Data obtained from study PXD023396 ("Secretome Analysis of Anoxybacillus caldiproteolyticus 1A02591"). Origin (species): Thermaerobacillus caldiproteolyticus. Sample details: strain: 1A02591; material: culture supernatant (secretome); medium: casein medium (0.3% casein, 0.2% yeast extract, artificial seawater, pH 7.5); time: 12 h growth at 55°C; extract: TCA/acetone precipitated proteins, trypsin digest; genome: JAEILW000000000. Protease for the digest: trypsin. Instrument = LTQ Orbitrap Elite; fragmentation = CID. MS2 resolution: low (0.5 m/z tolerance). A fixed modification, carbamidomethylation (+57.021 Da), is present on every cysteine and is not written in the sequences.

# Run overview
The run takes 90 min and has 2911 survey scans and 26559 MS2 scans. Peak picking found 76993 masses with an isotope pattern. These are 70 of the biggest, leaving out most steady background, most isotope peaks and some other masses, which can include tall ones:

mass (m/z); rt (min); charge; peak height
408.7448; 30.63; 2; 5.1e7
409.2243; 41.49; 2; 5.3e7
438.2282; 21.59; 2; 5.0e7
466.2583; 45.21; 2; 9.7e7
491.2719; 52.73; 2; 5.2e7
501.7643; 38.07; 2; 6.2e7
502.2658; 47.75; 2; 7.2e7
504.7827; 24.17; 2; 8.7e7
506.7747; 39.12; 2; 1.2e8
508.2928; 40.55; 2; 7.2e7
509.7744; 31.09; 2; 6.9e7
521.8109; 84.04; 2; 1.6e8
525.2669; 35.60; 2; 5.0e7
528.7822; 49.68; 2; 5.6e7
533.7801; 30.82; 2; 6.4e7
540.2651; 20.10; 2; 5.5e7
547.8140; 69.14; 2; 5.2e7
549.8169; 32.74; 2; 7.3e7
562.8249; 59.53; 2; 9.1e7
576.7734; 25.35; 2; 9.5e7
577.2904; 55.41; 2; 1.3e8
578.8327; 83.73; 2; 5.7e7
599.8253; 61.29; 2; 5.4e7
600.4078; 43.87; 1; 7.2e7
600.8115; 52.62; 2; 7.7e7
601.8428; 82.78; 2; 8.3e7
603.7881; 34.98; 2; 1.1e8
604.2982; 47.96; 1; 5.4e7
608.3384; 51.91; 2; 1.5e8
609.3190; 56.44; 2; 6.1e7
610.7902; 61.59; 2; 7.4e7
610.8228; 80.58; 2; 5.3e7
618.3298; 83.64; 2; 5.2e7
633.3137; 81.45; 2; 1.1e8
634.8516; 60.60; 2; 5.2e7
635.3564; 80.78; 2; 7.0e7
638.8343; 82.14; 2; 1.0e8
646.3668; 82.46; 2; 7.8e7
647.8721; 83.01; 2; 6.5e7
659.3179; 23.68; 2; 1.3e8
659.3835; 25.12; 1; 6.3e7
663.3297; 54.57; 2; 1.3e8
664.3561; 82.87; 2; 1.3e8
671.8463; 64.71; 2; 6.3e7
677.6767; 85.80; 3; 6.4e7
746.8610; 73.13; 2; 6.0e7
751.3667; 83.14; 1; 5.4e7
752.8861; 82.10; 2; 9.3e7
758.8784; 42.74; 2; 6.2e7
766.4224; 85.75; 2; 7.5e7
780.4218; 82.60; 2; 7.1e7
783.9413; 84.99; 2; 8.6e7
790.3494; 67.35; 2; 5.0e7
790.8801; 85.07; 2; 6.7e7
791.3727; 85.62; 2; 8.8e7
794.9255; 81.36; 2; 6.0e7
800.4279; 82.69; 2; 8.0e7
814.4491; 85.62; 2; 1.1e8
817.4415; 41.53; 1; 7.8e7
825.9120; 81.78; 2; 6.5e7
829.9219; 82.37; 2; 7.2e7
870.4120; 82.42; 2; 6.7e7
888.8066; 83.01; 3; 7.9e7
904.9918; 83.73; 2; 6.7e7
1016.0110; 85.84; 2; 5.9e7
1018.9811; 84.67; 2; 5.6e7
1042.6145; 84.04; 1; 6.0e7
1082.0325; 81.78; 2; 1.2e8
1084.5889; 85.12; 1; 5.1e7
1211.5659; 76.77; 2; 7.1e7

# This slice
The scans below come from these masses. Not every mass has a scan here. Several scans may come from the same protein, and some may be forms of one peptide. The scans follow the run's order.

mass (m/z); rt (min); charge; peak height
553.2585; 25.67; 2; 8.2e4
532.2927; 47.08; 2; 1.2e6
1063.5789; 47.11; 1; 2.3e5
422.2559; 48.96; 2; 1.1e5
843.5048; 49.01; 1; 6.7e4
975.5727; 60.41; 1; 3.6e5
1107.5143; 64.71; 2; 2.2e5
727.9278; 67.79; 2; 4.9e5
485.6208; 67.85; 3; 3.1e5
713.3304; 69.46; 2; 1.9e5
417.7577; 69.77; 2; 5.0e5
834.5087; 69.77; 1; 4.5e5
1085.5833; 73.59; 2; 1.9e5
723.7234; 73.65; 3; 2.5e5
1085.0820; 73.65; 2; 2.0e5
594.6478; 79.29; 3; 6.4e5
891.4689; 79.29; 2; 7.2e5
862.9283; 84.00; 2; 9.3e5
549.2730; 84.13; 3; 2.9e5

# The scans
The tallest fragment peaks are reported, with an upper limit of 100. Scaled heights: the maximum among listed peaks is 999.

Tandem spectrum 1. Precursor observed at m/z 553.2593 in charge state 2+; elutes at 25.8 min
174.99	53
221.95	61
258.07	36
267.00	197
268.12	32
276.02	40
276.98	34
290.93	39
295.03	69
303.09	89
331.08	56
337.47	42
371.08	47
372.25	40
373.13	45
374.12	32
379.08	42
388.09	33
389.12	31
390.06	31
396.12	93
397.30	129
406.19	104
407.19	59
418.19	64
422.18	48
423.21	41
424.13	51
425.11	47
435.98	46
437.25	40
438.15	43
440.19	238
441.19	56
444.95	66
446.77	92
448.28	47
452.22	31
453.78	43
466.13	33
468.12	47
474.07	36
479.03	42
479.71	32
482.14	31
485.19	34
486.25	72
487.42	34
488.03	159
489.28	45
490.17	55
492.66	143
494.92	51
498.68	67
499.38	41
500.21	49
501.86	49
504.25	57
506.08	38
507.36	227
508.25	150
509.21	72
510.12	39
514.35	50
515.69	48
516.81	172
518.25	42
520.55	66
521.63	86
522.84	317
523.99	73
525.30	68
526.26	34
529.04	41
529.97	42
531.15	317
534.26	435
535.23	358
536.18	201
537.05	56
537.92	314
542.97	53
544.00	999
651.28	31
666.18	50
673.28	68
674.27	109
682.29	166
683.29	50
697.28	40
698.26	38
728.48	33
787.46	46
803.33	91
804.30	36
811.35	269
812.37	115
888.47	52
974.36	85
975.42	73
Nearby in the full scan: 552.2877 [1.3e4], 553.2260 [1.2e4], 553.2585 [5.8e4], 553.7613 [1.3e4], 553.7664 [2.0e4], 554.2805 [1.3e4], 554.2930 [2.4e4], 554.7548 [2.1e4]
Assigned peaks: 174.99 = y1+; 267.00 = a2+; 295.03 = b2+; 303.09 = y2+; 396.12 = a3+; 397.30 = y6-H2O++; 406.19 = b3-H2O+ or y6++; 422.18 = y3-H2O+; 424.13 = b3+; 440.19 = y3+; 441.19 = y3+ isotope; 488.03 = y7++; 544.00 = precursor-H2O++; 666.18 = b5+; 682.29 = y5+; 683.29 = y5+ isotope; 803.33 = b6+; 804.30 = b6+ isotope; 811.35 = y6+; 812.37 = y6+ isotope; 974.36 = y7+
Top hit: MYEEIHQR [95%]

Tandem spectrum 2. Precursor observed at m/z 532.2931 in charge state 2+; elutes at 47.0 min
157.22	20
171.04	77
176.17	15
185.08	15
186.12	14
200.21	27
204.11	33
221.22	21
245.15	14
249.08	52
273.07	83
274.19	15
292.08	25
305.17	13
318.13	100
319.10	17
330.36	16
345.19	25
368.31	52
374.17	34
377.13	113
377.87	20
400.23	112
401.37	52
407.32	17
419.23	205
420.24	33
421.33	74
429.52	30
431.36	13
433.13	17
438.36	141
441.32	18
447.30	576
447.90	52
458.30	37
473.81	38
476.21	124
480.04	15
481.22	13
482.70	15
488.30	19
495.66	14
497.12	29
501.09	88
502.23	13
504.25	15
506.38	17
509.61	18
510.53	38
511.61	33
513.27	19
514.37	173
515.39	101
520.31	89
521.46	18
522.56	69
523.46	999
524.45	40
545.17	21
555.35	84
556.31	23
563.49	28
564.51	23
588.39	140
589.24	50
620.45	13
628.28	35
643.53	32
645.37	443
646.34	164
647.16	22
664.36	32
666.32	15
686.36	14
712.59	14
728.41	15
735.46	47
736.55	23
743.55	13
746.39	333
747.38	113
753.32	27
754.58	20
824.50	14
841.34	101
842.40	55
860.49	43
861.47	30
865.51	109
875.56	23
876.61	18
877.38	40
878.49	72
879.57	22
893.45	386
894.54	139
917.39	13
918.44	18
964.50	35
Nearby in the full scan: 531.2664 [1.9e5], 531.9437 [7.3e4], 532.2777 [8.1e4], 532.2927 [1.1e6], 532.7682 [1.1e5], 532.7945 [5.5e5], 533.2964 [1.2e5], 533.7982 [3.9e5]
Assigned peaks: 171.04 = b2+; 204.11 = y2+; 318.13 = b3+; 400.23 = y4+; 419.23 = b4+; 420.24 = b4+ isotope; 438.36 = y9-H2O++; 447.30 = y9++; 458.30 = b5-H2O+; 476.21 = b5+; 523.46 = precursor-H2O++; 545.17 = b6-H2O+; 588.39 = y6+; 589.24 = y6+ isotope; 628.28 = y7-NH3+; 645.37 = y7+; 664.36 = b7+; 746.39 = y8+; 747.38 = y8+ isotope; 860.49 = b9+; 861.47 = b9+ isotope; 893.45 = y9+; 894.54 = y9+ isotope; 964.50 = y10+
Top hit: VAFTGSTPVGK [99%]

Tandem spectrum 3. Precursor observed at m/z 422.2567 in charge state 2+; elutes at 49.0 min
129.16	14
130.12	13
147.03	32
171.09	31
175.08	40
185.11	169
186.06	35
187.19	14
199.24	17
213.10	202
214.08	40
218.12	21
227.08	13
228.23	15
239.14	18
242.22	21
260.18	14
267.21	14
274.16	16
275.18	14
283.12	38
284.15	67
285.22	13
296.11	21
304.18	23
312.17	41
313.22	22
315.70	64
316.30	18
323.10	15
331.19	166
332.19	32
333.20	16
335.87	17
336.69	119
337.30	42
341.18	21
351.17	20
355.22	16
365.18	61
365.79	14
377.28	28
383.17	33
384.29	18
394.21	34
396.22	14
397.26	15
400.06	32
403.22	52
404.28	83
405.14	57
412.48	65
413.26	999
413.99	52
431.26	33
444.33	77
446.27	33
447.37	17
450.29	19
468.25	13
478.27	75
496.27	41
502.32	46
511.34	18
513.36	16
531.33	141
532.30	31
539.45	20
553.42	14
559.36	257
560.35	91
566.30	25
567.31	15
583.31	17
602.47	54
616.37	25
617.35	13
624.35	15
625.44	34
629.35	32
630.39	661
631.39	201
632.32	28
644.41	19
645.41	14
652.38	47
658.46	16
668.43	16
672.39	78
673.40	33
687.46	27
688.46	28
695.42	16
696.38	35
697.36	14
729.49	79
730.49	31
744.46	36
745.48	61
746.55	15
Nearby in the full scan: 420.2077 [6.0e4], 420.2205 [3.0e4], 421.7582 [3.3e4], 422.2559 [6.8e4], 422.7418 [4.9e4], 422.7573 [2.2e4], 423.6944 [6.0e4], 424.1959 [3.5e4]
Assigned peaks: 175.08 = y1+; 242.22 = b2+; 296.11 = b3-NH3+; 331.19 = y3+; 383.17 = b4-NH3+; 413.26 = precursor-H2O++; 444.33 = y4+; 496.27 = b5-NH3+; 531.33 = y5+; 532.30 = y5+ isotope; 602.47 = y6+; 652.38 = b7-NH3+
Top hit: QLASLGVR [85%]; LGIGAVGGAK at M+1 [10%]
More than one sequence is compatible with the scan.

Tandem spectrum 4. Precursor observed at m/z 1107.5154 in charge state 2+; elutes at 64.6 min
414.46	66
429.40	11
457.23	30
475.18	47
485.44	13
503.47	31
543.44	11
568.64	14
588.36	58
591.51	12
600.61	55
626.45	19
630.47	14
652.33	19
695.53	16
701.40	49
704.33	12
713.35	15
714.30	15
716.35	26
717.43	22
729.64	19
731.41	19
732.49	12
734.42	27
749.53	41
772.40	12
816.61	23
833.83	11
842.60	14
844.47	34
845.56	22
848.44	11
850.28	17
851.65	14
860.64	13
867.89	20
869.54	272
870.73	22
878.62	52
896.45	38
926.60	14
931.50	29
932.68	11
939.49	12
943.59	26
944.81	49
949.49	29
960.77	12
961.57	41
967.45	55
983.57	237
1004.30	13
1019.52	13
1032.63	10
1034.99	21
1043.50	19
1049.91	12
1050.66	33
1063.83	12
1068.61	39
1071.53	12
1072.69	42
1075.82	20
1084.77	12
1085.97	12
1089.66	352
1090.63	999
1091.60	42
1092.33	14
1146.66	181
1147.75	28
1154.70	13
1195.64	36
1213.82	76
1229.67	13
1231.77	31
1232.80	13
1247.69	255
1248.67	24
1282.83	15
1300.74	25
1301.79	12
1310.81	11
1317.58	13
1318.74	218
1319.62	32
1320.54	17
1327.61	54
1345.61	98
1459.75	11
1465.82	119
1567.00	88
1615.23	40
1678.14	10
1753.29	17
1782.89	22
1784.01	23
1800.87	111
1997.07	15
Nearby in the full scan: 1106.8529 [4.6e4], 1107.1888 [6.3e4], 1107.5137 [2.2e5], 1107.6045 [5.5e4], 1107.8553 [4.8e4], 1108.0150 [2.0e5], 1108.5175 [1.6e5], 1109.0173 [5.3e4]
Assigned peaks: 414.46 = y4+; 701.40 = y7+; 749.53 = b8+; 869.54 = y9+; 870.73 = y9+ isotope; 896.45 = b9+; 949.49 = b10-H2O+; 967.45 = b10+; 983.57 = y10+; 1068.61 = b11+; 1146.66 = y11+; 1147.75 = y11+ isotope; 1231.77 = b12+; 1232.80 = b12+ isotope; 1247.69 = y12+; 1248.67 = y12+ isotope; 1300.74 = y13-H2O+; 1318.74 = y13+; 1319.62 = y13+ isotope; 1327.61 = b13-H2O+; 1345.61 = b13+; 1465.82 = y14+; 1567.00 = y15+; 1782.89 = b18-H2O+; 1784.01 = b18-H2O+ isotope; 1800.87 = b18+
Top hit: AESSSGETFATYNPATGEPVAK [99%]

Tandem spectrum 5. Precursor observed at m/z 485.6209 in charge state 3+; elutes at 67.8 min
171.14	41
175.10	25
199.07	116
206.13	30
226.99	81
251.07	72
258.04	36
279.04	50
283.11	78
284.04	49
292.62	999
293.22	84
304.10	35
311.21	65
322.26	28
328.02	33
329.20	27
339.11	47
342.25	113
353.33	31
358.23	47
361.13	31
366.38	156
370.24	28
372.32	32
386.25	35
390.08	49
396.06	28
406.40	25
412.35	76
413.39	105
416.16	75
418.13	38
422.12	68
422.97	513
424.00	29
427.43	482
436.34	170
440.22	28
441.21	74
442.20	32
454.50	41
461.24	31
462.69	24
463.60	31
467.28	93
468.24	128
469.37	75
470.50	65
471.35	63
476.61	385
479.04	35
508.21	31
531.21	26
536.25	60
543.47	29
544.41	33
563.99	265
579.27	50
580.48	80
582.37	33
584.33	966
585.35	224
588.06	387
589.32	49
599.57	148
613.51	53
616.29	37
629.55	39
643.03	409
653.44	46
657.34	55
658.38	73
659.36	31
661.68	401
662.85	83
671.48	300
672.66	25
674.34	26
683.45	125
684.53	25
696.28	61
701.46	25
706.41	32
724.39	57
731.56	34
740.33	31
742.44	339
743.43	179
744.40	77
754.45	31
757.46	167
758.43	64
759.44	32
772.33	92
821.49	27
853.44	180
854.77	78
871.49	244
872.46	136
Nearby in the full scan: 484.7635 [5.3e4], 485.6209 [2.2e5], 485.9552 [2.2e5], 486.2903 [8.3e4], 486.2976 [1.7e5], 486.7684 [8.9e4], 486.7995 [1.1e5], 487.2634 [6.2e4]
Assigned peaks: 171.14 = b2+; 175.10 = y1+; 292.62 = y5++; 366.38 = y6++; 386.25 = b5+; 422.97 = y7++; 427.43 = b9-H2O++; 436.34 = b9++; 563.99 = y10++; 584.33 = y5+; 585.35 = y5+ isotope; 599.57 = y11++; 643.03 = y12++; 671.48 = y13++; 724.39 = b8+; 731.56 = y6+; 853.44 = b9-H2O+; 871.49 = b9+; 872.46 = b9+ isotope
Top hit: LGSAGKPLFPAQIR [99%]

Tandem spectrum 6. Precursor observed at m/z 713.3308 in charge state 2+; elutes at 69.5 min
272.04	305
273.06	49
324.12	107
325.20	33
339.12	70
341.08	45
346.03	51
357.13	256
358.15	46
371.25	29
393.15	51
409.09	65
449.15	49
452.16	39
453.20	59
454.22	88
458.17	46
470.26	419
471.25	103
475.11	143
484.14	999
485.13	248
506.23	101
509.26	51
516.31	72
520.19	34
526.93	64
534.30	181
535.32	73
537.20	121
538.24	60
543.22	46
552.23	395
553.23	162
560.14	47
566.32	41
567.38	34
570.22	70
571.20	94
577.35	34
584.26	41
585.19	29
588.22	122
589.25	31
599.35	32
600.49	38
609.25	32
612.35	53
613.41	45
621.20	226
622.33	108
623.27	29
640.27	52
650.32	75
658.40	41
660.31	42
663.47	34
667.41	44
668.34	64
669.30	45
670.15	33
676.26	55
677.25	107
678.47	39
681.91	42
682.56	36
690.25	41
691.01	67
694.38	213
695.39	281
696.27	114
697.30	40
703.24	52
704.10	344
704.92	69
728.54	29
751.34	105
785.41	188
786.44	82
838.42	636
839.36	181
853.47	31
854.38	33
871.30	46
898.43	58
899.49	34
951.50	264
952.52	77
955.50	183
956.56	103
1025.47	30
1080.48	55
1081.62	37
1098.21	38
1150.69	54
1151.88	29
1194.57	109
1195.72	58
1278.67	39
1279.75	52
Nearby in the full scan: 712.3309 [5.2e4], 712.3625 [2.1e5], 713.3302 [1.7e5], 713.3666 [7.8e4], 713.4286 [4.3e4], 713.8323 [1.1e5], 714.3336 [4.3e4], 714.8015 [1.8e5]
Assigned peaks: 346.03 = b3+; 409.09 = y3+; 458.17 = b4-NH3+; 475.11 = b4+; 520.19 = y4-NH3+; 537.20 = y4+; 560.14 = a5+; 570.22 = b5-H2O+; 571.20 = b5-NH3+; 588.22 = b5+; 589.25 = b5+ isotope; 650.32 = y5+; 704.10 = precursor-H2O++; 751.34 = y6+; 838.42 = y7+; 839.36 = y7+ isotope; 871.30 = b8-H2O+; 951.50 = y8+; 952.52 = y8+ isotope; 1080.48 = y9+; 1081.62 = y9+ isotope; 1194.57 = y10+; 1195.72 = y10+ isotope
Top hit: CANEISTIQMMK [99%]

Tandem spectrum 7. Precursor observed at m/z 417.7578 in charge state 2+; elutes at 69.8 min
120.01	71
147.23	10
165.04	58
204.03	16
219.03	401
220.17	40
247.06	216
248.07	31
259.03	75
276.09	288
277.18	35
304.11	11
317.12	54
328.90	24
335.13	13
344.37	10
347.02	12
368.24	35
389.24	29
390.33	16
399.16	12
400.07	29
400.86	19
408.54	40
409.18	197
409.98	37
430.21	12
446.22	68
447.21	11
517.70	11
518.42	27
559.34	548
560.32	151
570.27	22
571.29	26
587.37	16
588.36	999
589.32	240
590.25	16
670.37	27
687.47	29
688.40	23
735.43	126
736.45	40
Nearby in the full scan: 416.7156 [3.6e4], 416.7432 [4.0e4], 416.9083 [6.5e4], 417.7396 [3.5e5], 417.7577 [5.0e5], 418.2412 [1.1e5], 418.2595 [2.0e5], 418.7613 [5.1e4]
Assigned peaks: 120.01 = immonium F; 219.03 = a2+; 247.06 = b2+; 276.09 = a3+; 317.12 = y3+; 368.24 = y7++; 518.42 = b5+; 570.27 = y6-H2O+; 571.29 = y6-NH3+; 588.36 = y6+; 589.32 = y6+ isotope; 670.37 = b7-H2O+; 735.43 = y7+; 736.45 = y7+ isotope
Top hit: VFGTLGIK [90%]

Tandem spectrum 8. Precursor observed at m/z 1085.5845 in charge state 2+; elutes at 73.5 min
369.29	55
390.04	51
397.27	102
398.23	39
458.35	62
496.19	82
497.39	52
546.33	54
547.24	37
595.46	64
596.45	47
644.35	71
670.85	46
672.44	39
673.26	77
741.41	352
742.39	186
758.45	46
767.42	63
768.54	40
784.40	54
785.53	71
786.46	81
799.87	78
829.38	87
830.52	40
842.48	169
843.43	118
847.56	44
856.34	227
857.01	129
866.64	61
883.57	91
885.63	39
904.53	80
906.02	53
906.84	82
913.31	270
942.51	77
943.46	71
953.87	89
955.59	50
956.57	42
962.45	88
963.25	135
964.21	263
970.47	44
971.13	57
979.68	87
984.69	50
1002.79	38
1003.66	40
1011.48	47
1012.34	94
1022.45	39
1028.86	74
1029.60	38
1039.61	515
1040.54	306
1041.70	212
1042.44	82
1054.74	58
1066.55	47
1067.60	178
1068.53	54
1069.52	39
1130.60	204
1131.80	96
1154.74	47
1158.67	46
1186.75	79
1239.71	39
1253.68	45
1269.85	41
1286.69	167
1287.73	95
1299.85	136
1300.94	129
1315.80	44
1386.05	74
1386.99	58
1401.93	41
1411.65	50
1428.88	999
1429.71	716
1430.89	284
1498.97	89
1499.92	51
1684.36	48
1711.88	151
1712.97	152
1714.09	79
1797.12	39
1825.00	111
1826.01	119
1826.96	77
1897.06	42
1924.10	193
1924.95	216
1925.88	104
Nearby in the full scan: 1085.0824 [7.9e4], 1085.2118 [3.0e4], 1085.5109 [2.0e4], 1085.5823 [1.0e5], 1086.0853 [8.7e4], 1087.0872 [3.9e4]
Assigned peaks: 644.35 = y6+; 741.41 = y7+; 742.39 = y7+ isotope; 767.42 = b7-NH3+; 768.54 = b7-NH3+ isotope; 784.40 = b7+; 842.48 = y15++; 866.64 = b8-NH3+; 883.57 = b8+; 913.31 = b16++; 962.45 = b17++; 964.21 = y17++; 1012.34 = b18++; 1022.45 = b9-NH3+; 1039.61 = b9+; 1040.54 = b9+ isotope; 1130.60 = y10+; 1269.85 = y11-NH3+; 1286.69 = y11+; 1287.73 = y11+ isotope; 1299.85 = b11+; 1300.94 = b11+ isotope; 1411.65 = b12-NH3+; 1428.88 = b12+; 1429.71 = b12+ isotope; 1498.97 = y13+; 1499.92 = y13+ isotope; 1711.88 = b15+; 1712.97 = b15+ isotope; 1825.00 = b16+; 1826.01 = b16+ isotope; 1924.10 = b17+; 1924.95 = b17+ isotope
Top hit: IENEGQIVRPYEPGEIVVK at M+1 [99%]

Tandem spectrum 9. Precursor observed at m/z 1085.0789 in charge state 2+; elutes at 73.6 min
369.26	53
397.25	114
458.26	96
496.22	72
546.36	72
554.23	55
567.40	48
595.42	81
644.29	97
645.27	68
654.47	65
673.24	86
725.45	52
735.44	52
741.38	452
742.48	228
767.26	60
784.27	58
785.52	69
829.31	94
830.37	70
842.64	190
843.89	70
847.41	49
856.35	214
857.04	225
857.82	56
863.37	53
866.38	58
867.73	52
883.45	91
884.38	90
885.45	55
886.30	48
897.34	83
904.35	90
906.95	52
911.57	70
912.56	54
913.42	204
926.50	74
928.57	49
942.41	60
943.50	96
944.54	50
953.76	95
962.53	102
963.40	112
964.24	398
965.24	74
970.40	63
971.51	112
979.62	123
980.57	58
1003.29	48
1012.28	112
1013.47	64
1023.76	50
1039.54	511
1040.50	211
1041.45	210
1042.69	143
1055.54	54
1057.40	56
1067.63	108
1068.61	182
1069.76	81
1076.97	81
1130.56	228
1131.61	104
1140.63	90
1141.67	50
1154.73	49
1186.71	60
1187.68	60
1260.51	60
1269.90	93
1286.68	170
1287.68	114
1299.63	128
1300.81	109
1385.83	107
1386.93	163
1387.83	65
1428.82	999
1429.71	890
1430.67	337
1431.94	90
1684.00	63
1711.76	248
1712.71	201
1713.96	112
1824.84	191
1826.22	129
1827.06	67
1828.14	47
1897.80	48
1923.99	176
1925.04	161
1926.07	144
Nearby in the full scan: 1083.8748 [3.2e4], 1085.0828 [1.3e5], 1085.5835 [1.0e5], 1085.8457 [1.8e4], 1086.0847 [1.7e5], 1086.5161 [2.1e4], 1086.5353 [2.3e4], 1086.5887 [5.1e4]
Assigned peaks: 458.26 = y4+; 644.29 = y6+; 741.38 = y7+; 742.48 = y7+ isotope; 767.26 = b7-NH3+; 784.27 = b7+; 842.64 = y15++; 856.35 = b15++; 866.38 = b8-NH3+; 883.45 = b8+; 906.95 = y16++; 962.53 = b17++; 964.24 = y17++; 1039.54 = b9+; 1040.50 = b9+ isotope; 1130.56 = y10+; 1131.61 = y10+ isotope; 1286.68 = y11+; 1287.68 = y11+ isotope; 1299.63 = b11+; 1300.81 = b11+ isotope; 1385.83 = y12+; 1428.82 = b12+; 1429.71 = b12+ isotope; 1684.00 = y15+; 1711.76 = b15+; 1712.71 = b15+ isotope; 1824.84 = b16+; 1923.99 = b17+; 1925.04 = b17+ isotope
Top hit: IENEGQIVRPYEPGEIVVK [99%]

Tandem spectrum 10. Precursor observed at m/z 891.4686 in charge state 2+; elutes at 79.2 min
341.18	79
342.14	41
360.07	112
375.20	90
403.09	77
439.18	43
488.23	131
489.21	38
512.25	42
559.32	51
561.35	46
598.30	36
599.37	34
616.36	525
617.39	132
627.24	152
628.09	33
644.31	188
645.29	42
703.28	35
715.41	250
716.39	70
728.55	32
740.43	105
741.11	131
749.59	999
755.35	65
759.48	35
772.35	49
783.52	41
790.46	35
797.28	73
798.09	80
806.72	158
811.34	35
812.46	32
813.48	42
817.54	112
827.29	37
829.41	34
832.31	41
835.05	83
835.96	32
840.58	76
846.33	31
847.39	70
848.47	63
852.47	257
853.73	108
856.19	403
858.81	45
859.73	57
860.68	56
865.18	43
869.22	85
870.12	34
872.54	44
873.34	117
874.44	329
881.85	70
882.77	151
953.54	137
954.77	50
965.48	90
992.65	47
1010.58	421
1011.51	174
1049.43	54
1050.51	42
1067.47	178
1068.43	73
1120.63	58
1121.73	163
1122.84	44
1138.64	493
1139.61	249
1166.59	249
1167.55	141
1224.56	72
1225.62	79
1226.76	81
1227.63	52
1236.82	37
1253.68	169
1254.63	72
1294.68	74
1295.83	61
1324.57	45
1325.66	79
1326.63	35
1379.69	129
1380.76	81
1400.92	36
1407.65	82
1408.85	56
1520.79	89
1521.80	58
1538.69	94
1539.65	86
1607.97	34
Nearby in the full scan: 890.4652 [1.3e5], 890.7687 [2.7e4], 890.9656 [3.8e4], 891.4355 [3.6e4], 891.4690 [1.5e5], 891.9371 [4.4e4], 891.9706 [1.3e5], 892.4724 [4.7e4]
Assigned peaks: 375.20 = y3+; 488.23 = y4+; 489.21 = y4+ isotope; 512.25 = b5-NH3+; 559.32 = y5+; 598.30 = y6-H2O+; 616.36 = y6+; 617.39 = y6+ isotope; 627.24 = b6-NH3+; 628.09 = b6-NH3+ isotope; 644.31 = b6+; 645.29 = b6+ isotope; 715.41 = y7+; 716.39 = y7+ isotope; 740.43 = y14-H2O++; 749.59 = y14++; 755.35 = b7-NH3+; 772.35 = b7+; 806.72 = y15++; 811.34 = b8-H2O+; 829.41 = b8+; 835.05 = y16++; 852.47 = y8+; 882.77 = precursor-H2O++; 953.54 = y9+; 992.65 = y10-H2O+; 1010.58 = y10+; 1011.51 = y10+ isotope; 1049.43 = b10-H2O+; 1067.47 = b10+; 1068.43 = b10+ isotope; 1120.63 = y11-H2O+; 1138.64 = y11+; 1139.61 = y11+ isotope; 1166.59 = b11+; 1167.55 = b11+ isotope; 1253.68 = y12+; 1254.63 = y12+ isotope; 1294.68 = b13+; 1295.83 = b13+ isotope; 1379.69 = a14+; 1407.65 = b14+; 1408.85 = b14+ isotope; 1520.79 = b15+; 1521.80 = b15+ isotope
Top hit: LGNPFDQGTHVGAIISR [99%]

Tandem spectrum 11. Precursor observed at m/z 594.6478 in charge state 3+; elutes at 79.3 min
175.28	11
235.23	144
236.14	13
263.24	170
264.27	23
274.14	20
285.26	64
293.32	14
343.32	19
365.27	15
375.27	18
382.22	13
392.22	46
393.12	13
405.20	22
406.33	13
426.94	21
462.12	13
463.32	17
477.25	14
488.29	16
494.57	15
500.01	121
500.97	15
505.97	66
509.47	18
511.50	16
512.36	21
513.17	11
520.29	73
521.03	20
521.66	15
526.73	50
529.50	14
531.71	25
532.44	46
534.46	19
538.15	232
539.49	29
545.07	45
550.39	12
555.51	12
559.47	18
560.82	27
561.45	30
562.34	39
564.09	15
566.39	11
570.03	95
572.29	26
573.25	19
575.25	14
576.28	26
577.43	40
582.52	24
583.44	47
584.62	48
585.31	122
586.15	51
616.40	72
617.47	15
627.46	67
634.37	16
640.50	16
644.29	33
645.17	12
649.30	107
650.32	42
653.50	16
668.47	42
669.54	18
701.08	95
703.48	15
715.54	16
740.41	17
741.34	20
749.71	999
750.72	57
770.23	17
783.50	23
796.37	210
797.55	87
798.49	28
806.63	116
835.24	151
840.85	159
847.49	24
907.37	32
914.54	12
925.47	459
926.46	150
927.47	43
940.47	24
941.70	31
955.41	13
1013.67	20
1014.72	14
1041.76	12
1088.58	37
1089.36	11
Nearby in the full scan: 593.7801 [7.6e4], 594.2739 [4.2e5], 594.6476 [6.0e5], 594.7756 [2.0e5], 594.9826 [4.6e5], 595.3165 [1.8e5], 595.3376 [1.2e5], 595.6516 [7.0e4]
The same neutral mass as scan 10, in a different charge state and at about the same time. Shared peaks include that scan's b6+, y6+, y14++, y15++ and y16++.
Assigned peaks: 285.26 = b3+; 426.94 = y8++; 500.01 = y14+++; 505.97 = y10++; 538.15 = y15+++; 570.03 = y11++; 616.40 = y6+; 617.47 = y6+ isotope; 644.29 = b6+; 645.17 = b6+ isotope; 701.08 = y13++; 749.71 = y14++; 806.63 = y15++; 835.24 = y16++
Top hit: LGNPFDQGTHVGAIISR [99%]

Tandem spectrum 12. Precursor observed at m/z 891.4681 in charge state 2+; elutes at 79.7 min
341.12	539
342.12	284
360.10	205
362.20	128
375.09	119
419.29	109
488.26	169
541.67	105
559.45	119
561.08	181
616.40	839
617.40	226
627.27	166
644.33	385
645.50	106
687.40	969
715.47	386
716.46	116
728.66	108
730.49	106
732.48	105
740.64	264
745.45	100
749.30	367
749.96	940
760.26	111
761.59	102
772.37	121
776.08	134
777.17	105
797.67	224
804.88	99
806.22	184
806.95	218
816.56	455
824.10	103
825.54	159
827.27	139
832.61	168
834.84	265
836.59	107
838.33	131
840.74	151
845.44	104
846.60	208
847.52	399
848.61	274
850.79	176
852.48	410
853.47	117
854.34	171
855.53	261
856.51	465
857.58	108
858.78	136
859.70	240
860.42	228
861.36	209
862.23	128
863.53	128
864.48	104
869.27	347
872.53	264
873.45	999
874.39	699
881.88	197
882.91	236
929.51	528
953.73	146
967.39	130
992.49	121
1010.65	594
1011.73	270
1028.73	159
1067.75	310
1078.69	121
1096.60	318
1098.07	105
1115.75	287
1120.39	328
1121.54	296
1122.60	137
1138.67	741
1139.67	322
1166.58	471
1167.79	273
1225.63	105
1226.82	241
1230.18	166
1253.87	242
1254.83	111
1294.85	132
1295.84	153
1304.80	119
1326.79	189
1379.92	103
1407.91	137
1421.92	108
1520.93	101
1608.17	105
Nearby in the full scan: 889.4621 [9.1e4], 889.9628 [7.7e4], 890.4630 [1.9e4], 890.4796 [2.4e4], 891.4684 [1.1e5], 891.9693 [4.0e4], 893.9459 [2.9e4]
Same neutral mass as scan 11, at another charge and at about the same time. The peaks in common include scan 11's b6+, y6+ and y14++.
Assigned peaks: 488.26 = y4+; 559.45 = y5+; 616.40 = y6+; 617.40 = y6+ isotope; 627.27 = b6-NH3+; 644.33 = b6+; 645.50 = b6+ isotope; 715.47 = y7+; 716.46 = y7+ isotope; 749.30 = y14++; 772.37 = b7+; 852.48 = y8+; 853.47 = y8+ isotope; 1010.65 = y10+; 1011.73 = y10+ isotope; 1138.67 = y11+; 1139.67 = y11+ isotope; 1166.58 = b11+; 1520.93 = b15+
Top hit: LGNPFDQGTHVGAIISR [99%]

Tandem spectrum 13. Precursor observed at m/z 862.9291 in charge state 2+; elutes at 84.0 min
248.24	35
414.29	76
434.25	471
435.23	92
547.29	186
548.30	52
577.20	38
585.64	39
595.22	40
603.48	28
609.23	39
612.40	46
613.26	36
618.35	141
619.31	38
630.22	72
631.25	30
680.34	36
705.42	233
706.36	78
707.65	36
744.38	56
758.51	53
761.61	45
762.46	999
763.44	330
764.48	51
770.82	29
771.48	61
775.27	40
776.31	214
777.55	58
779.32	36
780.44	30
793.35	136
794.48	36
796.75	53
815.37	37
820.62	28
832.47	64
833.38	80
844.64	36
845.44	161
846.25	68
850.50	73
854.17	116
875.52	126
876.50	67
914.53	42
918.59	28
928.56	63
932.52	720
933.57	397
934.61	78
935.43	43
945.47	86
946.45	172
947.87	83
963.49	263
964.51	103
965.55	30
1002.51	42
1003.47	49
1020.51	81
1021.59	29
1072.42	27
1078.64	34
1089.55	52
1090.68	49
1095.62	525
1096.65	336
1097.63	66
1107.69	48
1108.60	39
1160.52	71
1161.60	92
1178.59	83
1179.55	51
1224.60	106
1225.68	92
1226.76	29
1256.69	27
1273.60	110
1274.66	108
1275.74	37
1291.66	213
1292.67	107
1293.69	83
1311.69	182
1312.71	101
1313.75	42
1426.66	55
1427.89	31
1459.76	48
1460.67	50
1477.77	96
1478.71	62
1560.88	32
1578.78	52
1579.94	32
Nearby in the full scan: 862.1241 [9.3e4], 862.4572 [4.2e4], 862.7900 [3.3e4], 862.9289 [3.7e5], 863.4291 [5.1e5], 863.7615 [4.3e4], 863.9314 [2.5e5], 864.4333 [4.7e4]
Assigned peaks: 248.24 = y2+; 414.29 = b4+; 434.25 = y3+; 435.23 = y3+ isotope; 547.29 = y4+; 612.40 = b6-H2O+; 618.35 = y5+; 619.31 = y5+ isotope; 630.22 = b6+; 631.25 = b6+ isotope; 705.42 = y6+; 706.36 = y6+ isotope; 744.38 = y7-H2O+; 762.46 = y7+; 763.44 = y7+ isotope; 775.27 = b7-H2O+; 776.31 = b7-NH3+; 793.35 = b7+; 794.48 = b7+ isotope; 833.38 = b8-NH3+; 850.50 = b8+; 854.17 = precursor-H2O++; 875.52 = y8+; 876.50 = y8+ isotope; 914.53 = y9-H2O+; 932.52 = y9+; 933.57 = y9+ isotope; 945.47 = b9-H2O+; 946.45 = b9-NH3+; 963.49 = b9+; 964.51 = b9+ isotope; 1002.51 = b10-H2O+; 1003.47 = b10-NH3+; 1020.51 = b10+; 1021.59 = b10+ isotope; 1078.64 = y10-NH3+; 1089.55 = b11-H2O+; 1095.62 = y10+; 1096.65 = y10+ isotope; 1160.52 = b12-H2O+; 1161.60 = b12-NH3+; 1178.59 = b12+; 1179.55 = b12+ isotope; 1224.60 = y11+; 1225.68 = y11+ isotope; 1273.60 = b13-H2O+; 1274.66 = b13-H2O+ isotope; 1291.66 = b13+; 1292.67 = b13+ isotope; 1311.69 = y12+; 1312.71 = y12+ isotope; 1426.66 = y13+; 1459.76 = b14-H2O+; 1460.67 = b14-NH3+; 1477.77 = b14+; 1478.71 = b14+ isotope; 1578.78 = b15+; 1579.94 = b15+ isotope
Top hit: LANDSEYGLGSAIWTK [99%]

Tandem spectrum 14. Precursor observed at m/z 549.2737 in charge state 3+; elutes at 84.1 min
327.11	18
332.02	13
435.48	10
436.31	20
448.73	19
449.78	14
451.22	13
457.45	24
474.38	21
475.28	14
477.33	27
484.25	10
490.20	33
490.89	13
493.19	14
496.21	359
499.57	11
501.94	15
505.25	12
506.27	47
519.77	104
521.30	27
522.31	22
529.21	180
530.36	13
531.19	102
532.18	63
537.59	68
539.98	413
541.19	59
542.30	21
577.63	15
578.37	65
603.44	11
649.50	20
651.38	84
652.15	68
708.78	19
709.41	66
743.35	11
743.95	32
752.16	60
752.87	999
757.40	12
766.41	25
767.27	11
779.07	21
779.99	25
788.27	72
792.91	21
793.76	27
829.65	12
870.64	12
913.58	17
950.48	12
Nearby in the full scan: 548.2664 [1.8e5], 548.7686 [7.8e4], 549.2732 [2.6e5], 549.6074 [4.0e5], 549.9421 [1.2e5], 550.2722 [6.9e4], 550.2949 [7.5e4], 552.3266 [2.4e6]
Assigned peaks: nothing assigned
Top hit: unassigned

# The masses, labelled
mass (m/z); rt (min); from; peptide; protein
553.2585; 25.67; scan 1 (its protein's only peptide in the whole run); MYEEIHQR; rbsD (rests on one peptide)
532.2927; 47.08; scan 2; VAFTGSTPVGK; Betaine-aldehyde dehydrogenase (A0A7V9Z738)
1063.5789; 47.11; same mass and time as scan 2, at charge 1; VAFTGSTPVGK; Betaine-aldehyde dehydrogenase (A0A7V9Z738)
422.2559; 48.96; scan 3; QLASLGVR; menE
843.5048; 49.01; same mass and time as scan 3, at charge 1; QLASLGVR; menE
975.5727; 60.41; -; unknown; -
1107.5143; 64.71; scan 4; AESSSGETFATYNPATGEPVAK; Betaine-aldehyde dehydrogenase (A0A7V9Z738)
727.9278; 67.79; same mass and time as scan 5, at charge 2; LGSAGKPLFPAQIR; menE
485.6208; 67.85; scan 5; LGSAGKPLFPAQIR; menE
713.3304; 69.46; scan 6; CANEISTIQMMK; menE
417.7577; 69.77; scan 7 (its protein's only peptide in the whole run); VFGTLGIK; Polysaccharide deacetylase family sporulation protein PdaB (A0A7V9ZAB1) (rests on one peptide)
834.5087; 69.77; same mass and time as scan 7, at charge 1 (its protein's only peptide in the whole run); VFGTLGIK; Polysaccharide deacetylase family sporulation protein PdaB (A0A7V9ZAB1) (rests on one peptide)
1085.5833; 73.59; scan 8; IENEGQIVRPYEPGEIVVK at M+1; menE
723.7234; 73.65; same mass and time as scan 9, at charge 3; IENEGQIVRPYEPGEIVVK; menE
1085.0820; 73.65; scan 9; IENEGQIVRPYEPGEIVVK; menE
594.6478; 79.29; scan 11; LGNPFDQGTHVGAIISR; Betaine-aldehyde dehydrogenase (A0A7V9Z738)
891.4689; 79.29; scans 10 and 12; LGNPFDQGTHVGAIISR; Betaine-aldehyde dehydrogenase (A0A7V9Z738)
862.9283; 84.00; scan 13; LANDSEYGLGSAIWTK; Betaine-aldehyde dehydrogenase (A0A7V9Z738)
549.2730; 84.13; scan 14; unknown; -

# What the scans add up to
- Scans 2, 4, 10, 11, 12 and 13: 4 peptides of Betaine-aldehyde dehydrogenase (HNR31_001947, A0A7V9Z738, Thermaerobacillus caldiproteolyticus). These scans cover residues 28-49, 238-248, 327-343 and 419-434 of its 505 residues.
- Scans 3, 5, 6, 8 and 9: 4 peptides of 2-succinylbenzoate--CoA ligase (menE, A0A7W0BWW1, Thermaerobacillus caldiproteolyticus). These scans cover residues 44-51, 113-124 and 310-342 of its 492 residues.